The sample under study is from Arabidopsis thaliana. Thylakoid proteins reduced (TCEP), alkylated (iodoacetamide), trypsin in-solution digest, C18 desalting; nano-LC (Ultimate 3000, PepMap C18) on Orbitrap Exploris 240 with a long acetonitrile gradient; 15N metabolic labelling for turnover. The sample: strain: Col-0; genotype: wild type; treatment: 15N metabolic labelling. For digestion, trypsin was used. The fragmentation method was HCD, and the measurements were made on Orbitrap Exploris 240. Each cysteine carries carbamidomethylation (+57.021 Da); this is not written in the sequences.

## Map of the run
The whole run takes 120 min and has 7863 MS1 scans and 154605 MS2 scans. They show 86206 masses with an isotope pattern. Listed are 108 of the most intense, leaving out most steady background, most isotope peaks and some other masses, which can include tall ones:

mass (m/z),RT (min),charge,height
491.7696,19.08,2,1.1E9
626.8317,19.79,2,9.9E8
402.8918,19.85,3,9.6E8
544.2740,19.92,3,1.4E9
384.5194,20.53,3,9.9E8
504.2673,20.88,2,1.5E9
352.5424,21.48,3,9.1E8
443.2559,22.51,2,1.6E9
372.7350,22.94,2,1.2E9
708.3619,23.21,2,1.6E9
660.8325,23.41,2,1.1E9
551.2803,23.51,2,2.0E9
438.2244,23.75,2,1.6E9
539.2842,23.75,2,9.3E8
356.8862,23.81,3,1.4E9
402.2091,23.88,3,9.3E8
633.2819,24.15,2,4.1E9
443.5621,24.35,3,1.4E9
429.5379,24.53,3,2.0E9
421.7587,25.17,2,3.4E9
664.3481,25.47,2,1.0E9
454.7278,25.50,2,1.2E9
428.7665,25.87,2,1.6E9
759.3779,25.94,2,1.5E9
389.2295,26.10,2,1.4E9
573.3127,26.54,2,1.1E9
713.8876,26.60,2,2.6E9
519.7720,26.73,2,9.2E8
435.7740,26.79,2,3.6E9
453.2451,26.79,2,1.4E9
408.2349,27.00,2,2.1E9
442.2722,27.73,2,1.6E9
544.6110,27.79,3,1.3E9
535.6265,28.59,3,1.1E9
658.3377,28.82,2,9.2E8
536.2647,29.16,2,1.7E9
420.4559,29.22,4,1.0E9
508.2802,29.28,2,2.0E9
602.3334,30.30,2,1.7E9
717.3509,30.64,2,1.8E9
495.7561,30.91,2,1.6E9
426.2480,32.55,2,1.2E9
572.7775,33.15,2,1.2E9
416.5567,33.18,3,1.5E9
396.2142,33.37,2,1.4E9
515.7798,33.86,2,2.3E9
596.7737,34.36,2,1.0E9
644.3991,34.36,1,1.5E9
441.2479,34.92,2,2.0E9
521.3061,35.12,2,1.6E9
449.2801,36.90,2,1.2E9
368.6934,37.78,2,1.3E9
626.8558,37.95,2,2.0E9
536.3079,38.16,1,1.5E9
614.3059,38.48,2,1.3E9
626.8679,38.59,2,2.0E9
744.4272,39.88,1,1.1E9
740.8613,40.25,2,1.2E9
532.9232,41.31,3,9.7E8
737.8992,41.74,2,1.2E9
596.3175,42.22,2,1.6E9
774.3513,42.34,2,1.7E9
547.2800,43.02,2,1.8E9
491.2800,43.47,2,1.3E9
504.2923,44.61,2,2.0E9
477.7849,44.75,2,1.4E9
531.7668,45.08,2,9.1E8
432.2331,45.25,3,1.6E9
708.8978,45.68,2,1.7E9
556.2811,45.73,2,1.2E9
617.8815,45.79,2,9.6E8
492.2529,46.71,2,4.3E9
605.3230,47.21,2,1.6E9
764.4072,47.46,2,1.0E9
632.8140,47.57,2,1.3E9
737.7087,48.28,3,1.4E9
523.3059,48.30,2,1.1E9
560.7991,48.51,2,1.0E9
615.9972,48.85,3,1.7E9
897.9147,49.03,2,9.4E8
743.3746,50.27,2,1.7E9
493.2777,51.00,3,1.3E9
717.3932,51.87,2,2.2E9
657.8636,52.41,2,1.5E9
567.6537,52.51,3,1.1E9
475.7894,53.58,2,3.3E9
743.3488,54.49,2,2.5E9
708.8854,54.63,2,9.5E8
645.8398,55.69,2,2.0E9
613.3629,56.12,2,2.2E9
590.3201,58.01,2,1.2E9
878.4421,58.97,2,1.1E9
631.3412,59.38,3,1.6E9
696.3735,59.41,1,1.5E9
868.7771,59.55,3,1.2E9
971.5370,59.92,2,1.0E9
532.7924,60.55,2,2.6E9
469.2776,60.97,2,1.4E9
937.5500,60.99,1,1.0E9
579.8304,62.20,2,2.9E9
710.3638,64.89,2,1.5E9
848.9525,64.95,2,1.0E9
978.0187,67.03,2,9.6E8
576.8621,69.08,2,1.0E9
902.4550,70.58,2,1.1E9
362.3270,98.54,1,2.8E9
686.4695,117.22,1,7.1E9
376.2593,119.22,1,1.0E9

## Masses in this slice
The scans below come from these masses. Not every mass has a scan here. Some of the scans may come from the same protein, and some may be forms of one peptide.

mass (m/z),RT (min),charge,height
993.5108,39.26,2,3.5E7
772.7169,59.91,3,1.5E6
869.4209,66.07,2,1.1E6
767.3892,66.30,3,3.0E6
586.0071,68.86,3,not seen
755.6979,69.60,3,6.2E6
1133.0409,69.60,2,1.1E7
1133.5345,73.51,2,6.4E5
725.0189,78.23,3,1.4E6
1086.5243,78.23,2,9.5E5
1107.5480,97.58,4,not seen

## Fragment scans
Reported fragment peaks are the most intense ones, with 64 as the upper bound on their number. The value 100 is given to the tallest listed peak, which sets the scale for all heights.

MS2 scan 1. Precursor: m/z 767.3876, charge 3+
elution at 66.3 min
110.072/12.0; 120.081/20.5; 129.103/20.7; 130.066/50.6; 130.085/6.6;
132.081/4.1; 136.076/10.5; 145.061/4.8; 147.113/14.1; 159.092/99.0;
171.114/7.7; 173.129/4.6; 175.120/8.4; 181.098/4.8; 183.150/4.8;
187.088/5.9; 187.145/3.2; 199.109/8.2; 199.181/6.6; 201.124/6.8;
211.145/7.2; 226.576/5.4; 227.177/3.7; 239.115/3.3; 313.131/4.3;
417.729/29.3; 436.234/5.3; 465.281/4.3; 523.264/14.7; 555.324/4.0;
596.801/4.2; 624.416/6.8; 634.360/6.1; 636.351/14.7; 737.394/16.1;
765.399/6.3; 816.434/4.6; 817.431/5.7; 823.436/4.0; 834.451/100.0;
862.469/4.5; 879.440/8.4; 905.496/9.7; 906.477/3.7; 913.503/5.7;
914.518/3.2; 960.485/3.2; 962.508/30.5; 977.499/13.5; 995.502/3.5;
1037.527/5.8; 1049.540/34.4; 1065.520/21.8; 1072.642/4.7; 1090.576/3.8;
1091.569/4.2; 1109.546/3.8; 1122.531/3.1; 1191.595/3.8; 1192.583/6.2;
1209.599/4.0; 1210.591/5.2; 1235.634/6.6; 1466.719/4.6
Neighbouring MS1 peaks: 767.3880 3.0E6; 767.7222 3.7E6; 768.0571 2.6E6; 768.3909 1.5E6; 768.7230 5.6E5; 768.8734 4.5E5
Peptide call: KVTSFAMGGWWSGAPTLSFNR, 0.99
Fragment ions:
* 120.08 = imm(F)
* 145.06 = internal-SG
* 159.09 = imm(W)
* 171.11 = internal-PT-CO
* 173.13 = internal-VT-CO
* 175.12 = y1
* 181.10 = internal-PT-H2O
* 199.11 = internal-PT
* 201.12 = internal-VT
* 211.15 = b2-NH3
* 417.73 = y7 2+
* 436.23 = y3
* 523.26 = y4
* 634.36 = b6
* 636.35 = y5
* 737.39 = y6
* 765.40 = b7
* 816.43 = y7-H2O
* 817.43 = y7-NH3
* 834.45 = y7
* 879.44 = b9
* 905.50 = y8
* 962.51 = y9
* 1037.53 = a10
* 1049.54 = y10
* 1065.52 = b10
* 1235.63 = y11

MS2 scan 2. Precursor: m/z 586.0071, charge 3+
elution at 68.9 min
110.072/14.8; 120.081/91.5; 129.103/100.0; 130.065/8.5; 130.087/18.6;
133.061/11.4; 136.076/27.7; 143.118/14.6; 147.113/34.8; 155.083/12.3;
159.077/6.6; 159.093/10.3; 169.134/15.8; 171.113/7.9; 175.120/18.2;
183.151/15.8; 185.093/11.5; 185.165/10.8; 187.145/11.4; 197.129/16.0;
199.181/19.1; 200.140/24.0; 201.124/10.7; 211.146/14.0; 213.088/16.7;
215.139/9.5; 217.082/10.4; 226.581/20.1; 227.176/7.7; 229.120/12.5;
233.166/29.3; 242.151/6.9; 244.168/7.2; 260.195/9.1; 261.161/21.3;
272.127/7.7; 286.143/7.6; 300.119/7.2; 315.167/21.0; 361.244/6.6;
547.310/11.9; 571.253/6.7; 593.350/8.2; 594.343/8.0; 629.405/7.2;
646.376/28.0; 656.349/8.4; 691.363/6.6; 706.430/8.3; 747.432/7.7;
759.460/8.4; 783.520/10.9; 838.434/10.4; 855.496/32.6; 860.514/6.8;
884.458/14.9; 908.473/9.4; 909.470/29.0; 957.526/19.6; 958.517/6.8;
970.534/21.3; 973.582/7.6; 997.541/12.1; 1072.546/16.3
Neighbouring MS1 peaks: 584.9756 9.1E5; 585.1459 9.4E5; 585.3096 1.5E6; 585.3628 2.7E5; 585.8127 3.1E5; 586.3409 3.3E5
Peptide call: KMLGPEIDLIVADITK, 0.90
Fragment ions:
* 129.10 = y1-H2O
* 130.09 = y1-NH3
* 147.11 = y1
* 361.24 = y3
* 547.31 = y5
* 646.38 = y6
* 656.35 = b6
* 759.46 = y7
* 884.46 = b8
* 970.53 = y9-NH3
* 997.54 = b9

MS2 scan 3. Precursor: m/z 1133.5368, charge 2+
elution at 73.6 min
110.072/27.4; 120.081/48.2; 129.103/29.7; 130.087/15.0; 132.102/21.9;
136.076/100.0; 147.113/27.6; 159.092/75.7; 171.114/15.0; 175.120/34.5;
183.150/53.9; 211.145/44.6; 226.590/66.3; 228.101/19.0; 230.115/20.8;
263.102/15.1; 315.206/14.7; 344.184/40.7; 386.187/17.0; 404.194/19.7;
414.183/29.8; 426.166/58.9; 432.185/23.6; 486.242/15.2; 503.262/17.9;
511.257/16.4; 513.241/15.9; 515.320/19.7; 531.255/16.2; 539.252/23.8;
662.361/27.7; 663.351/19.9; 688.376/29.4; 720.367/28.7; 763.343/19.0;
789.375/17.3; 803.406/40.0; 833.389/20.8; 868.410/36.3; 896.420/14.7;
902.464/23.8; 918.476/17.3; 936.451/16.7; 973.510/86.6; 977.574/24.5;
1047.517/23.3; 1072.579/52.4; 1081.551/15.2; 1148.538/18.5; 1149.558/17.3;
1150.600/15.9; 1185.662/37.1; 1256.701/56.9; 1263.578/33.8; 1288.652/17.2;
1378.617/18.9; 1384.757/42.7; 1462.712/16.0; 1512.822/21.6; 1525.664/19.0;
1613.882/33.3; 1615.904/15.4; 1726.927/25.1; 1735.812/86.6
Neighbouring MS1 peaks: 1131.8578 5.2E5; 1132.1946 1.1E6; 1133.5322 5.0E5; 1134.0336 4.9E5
Peptide call: GSTWVPIFDN[+0.9840]DDNLDAGTLSK, 0.80; GSTWVPIFDNDDN[+0.9840]LDAGTLSK, 0.05
Positional isomers that this scan does not fully resolve.
Fragment ions (first sequence):
* 120.08 = imm(F)
* 129.10 = y1-H2O
* 130.09 = y1-NH3
* 147.11 = y1
* 159.09 = imm(W)
* 228.10 = b3-H2O
* 230.12 = internal-AGT
* 404.19 = a4
* 414.18 = b4-H2O
* 432.19 = b4
* 503.26 = a5
* 513.24 = b5-H2O
* 531.26 = b5
* 763.34 = y14 2+
* 868.41 = y16 2+
* 918.48 = y9
* 1148.54 = y11
* 1263.58 = y12
* 1378.62 = y13
* 1525.66 = y14
* 1735.81 = y16

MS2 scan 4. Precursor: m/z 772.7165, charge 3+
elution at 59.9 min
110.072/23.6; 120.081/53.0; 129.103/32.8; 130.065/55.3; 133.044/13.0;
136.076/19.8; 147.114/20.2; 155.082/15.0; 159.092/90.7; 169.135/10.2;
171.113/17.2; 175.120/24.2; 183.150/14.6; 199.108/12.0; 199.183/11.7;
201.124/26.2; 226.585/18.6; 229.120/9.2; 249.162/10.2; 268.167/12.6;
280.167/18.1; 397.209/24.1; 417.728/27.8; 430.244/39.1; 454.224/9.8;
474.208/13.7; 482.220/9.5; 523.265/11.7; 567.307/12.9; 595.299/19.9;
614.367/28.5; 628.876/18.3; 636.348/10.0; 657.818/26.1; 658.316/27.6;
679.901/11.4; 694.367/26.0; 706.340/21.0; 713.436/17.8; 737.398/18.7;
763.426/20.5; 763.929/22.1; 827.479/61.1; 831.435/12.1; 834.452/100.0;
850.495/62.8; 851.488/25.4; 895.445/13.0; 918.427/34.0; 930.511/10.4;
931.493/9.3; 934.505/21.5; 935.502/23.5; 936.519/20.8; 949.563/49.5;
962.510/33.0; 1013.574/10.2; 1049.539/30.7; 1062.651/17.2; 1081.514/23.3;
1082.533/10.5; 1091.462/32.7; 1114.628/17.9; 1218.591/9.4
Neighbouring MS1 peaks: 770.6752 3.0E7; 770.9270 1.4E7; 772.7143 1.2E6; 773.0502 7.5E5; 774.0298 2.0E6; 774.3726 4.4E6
Against scan 1, the neutral mass is about 15.99 Da heavier. Shared peaks include that scan's y1, y4, y5, y6, y7, y7 2+, y9 and y10. Shifted by that mass: that scan's b9 to 895.45, b10 to 1081.51.
Peptide call: KVTSFAM[+15.9949]GGWWSGAPTLSFNR, 0.99
Fragment ions:
* 120.08 = imm(F)
* 159.09 = imm(W)
* 175.12 = y1
* 417.73 = y7 2+
* 523.27 = y4
* 636.35 = y5
* 706.34 = b13 2+
* 737.40 = y6
* 831.44 = b9-CH4SO
* 834.45 = y7
* 895.45 = b9
* 962.51 = y9
* 1049.54 = y10
* 1081.51 = b10
* 1218.59 = y11-NH3

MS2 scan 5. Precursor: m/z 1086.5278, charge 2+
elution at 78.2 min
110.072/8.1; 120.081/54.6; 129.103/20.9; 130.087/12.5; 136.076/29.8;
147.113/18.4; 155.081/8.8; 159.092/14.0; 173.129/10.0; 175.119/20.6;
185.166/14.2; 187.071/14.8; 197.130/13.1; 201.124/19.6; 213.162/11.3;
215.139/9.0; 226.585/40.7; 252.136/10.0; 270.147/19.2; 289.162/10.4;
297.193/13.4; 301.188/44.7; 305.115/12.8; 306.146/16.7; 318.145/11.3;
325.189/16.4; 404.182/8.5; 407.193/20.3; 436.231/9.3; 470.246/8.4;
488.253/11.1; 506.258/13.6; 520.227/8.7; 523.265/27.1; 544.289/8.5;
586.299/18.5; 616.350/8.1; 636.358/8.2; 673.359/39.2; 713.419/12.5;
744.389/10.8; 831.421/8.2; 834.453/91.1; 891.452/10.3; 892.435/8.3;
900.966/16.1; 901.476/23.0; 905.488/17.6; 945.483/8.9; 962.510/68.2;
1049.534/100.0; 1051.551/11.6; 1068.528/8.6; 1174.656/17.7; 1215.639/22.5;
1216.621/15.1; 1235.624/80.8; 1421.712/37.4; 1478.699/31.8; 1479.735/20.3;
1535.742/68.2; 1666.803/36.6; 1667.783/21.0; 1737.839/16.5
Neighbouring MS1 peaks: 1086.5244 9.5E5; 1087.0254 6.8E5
Against scan 1, the neutral mass is about 128.10 Da lighter. Shared peaks include that scan's y3, y4, y5, y7, y8, y9, y10 and y11. Moved by the same mass: scan 1's b6 to 506.26 (b5 here).
Peptide call: VTSFAMGGWWSGAPTLSFNR, 0.99
Fragment ions:
* 120.08 = imm(F)
* 159.09 = imm(W)
* 173.13 = a2
* 175.12 = y1
* 197.13 = internal-TL-H2O
* 201.12 = b2
* 215.14 = internal-TL
* 270.15 = b3-H2O
* 289.16 = y2
* 306.15 = internal-SFA
* 407.19 = internal-TSFA
* 436.23 = y3
* 488.25 = b5-H2O
* 506.26 = b5
* 523.27 = y4
* 636.36 = y5
* 834.45 = y7
* 905.49 = y8
* 945.48 = y9-NH3
* 962.51 = y9
* 1049.53 = y10
* 1235.62 = y11
* 1421.71 = y12
* 1478.70 = y13
* 1535.74 = y14
* 1666.80 = y15
* 1737.84 = y16

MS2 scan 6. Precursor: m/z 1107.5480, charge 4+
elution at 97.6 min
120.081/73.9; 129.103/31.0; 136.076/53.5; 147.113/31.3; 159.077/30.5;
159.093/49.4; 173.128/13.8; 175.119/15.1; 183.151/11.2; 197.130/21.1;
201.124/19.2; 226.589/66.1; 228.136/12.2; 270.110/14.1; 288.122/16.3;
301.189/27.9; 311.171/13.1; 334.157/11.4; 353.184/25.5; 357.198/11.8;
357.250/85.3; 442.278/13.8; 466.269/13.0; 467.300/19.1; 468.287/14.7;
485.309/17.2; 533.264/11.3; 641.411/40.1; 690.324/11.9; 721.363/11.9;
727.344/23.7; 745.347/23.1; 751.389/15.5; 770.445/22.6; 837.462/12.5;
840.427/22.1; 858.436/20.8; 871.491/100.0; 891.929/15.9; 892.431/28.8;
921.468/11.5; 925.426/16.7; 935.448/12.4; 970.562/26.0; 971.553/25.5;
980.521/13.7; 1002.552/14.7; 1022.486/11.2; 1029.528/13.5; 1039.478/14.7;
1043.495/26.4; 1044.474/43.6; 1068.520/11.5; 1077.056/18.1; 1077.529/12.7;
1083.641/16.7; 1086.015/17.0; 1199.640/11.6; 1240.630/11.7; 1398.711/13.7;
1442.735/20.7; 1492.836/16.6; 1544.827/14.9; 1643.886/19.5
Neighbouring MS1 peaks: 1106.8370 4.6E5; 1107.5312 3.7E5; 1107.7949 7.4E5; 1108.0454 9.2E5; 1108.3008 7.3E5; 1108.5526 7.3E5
Peptide call: SLAACELLYNAGYENLFWVQGGLESAQDEDLVTEGVQPLK, 0.90
Fragment ions:
* 120.08 = imm(F)
* 129.10 = y1-H2O
* 136.08 = imm(Y)
* 147.11 = y1
* 159.08 = internal-SA
* 159.09 = imm(W)
* 173.13 = a2
* 201.12 = b2
* 228.14 = internal-NL
* 270.11 = internal-ESA-H2O
* 288.12 = internal-ESA
* 334.16 = internal-FW
* 357.25 = y3
* 467.30 = y4-H2O
* 468.29 = y4-NH3
* 485.31 = y4
* 727.34 = b7-H2O
* 745.35 = b7
* 770.45 = y7
* 840.43 = b8-H2O
* 858.44 = b8
* 871.49 = y8
* 970.56 = y9
* 1083.64 = y10
* 1240.63 = y23-H2O 2+
* 1442.74 = y13

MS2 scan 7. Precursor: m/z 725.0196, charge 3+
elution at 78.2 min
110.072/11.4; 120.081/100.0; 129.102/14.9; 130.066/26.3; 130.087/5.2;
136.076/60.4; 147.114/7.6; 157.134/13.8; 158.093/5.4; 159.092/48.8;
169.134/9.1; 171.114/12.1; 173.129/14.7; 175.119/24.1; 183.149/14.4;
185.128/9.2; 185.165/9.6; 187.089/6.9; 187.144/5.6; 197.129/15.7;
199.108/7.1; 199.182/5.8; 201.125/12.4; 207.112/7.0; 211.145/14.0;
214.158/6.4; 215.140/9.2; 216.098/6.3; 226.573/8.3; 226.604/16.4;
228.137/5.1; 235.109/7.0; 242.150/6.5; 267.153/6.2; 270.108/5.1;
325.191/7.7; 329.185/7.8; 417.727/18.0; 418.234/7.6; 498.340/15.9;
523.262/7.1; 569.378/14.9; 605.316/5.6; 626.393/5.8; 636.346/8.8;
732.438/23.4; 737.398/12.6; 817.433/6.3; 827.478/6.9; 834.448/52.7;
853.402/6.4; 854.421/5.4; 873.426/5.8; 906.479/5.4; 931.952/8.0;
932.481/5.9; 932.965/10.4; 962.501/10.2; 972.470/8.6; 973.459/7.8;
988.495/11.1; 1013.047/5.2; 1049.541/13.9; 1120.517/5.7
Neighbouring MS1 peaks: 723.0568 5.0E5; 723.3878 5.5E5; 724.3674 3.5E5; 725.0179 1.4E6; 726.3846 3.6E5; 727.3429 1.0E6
Peptide call: VTSFAMGGWWSGAPTLSFNR as its M+1 isotope, 0.90
Fragment ions:
* 120.08 = imm(F)
* 158.09 = y1-NH3
* 159.09 = imm(W)
* 173.13 = a2
* 175.12 = y1
* 201.13 = b2
* 216.10 = internal-SGA
* 417.73 = y7 2+
* 523.26 = y4
* 636.35 = y5
* 737.40 = y6
* 834.45 = y7
* 962.50 = y9
* 1049.54 = y10

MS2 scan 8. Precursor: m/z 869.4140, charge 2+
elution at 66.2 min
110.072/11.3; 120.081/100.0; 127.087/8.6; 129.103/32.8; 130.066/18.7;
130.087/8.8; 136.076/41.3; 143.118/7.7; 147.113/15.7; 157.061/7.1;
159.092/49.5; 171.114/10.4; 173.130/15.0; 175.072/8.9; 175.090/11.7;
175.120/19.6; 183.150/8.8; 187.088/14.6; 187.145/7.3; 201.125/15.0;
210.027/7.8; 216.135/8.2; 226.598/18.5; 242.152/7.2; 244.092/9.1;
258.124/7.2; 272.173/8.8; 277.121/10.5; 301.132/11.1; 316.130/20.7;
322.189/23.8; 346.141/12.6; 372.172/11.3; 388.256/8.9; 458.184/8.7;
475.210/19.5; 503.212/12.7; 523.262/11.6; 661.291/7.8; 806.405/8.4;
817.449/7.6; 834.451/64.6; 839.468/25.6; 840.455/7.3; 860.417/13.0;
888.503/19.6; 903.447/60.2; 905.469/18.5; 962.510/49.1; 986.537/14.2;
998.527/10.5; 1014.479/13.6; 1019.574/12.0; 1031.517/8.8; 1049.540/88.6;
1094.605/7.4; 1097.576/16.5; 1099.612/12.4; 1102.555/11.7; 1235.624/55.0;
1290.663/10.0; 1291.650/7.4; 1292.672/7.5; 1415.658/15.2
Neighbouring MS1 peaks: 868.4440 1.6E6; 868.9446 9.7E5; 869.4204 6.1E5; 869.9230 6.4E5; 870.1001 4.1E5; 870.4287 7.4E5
Against scan 5, the neutral mass is about 434.23 Da lighter. Recurring here: scan 5's y1, y4, y7, y9, y10 and y11.
Peptide call: AMGGWWSGAPTLSFNR, 0.90
Fragment ions:
* 120.08 = imm(F)
* 159.09 = imm(W)
* 173.13 = internal-LS-CO
* 175.09 = a2
* 175.12 = y1
* 201.13 = internal-LS
* 301.13 = internal-GGW
* 503.21 = b5
* 523.26 = y4
* 834.45 = y7
* 860.42 = precursor-H2O 2+
* 962.51 = y9
* 1049.54 = y10
* 1235.62 = y11

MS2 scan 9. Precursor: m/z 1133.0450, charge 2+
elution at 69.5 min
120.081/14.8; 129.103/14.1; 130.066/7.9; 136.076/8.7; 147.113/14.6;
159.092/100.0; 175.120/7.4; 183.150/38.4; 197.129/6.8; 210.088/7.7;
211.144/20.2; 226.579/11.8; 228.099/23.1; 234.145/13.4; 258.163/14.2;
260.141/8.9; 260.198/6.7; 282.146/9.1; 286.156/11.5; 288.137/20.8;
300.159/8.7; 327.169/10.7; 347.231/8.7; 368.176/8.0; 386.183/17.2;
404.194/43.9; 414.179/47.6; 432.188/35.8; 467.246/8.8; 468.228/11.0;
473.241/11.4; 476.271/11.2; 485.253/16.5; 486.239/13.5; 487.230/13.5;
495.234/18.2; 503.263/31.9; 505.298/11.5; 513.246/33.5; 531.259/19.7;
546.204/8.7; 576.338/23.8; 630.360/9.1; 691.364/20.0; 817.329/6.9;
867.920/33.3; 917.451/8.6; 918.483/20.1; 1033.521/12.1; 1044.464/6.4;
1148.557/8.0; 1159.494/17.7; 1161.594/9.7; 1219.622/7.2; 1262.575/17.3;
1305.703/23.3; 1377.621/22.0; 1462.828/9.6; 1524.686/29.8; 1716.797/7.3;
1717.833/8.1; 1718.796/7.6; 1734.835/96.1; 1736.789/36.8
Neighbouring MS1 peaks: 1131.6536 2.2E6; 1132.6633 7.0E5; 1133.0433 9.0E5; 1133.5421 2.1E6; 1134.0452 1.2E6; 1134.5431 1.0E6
Peptide call: GSTWVPIFDNDDNLDAGTLSK, 0.99
Fragment ions:
* 120.08 = imm(F)
* 129.10 = y1-H2O
* 147.11 = y1
* 159.09 = imm(W)
* 183.15 = internal-PI-CO
* 197.13 = internal-VP
* 211.14 = internal-PI
* 228.10 = b3-H2O
* 234.15 = y2
* 258.16 = internal-WV-CO
* 260.14 = internal-TW-CO
* 286.16 = internal-WV
* 288.14 = internal-TW
* 300.16 = internal-LDA
* 347.23 = y3
* 404.19 = a4
* 414.18 = b4-H2O
* 432.19 = b4
* 473.24 = internal-PIFD
* 503.26 = a5
* 505.30 = y5
* 513.25 = b5-H2O
* 531.26 = b5
* 576.34 = y6
* 691.36 = y7
* 867.92 = y16 2+
* 917.45 = y17 2+
* 918.48 = y9
* 1033.52 = y10
* 1148.56 = y11
* 1377.62 = y13
* 1524.69 = y14
* 1716.80 = y16-H2O
* 1734.84 = y16

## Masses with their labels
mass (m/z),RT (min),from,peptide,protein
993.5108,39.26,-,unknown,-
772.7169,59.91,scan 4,KVTSFAM[+15.9949]GGWWSGAPTLSFNR,STR11
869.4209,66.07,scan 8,AMGGWWSGAPTLSFNR,STR11
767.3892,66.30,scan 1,KVTSFAMGGWWSGAPTLSFNR,STR11
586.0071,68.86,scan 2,KMLGPEIDLIVADITK,hypothetical protein (A0A7G2EZ78)
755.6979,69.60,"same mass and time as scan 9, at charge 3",GSTWVPIFDNDDNLDAGTLSK,STR11
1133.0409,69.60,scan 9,GSTWVPIFDNDDNLDAGTLSK,STR11
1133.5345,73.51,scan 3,GSTWVPIFDN[+0.9840]DDNLDAGTLSK (site uncertain),STR11
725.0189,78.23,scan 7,VTSFAMGGWWSGAPTLSFNR as its M+1 isotope,STR11
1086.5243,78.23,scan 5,VTSFAMGGWWSGAPTLSFNR,STR11
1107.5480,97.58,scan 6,SLAACELLYNAGYENLFWVQGGLESAQDEDLVTEGVQPLK,STR11

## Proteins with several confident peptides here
- Scans 1, 3, 4, 5, 6, 7, 8 and 9: 5 peptides of Rhodanese-like domain-containing protein 11, chloroplastic (STR11, Q0WWT7). These scans cover residues 123-164 and 190-229 of its 292 residues.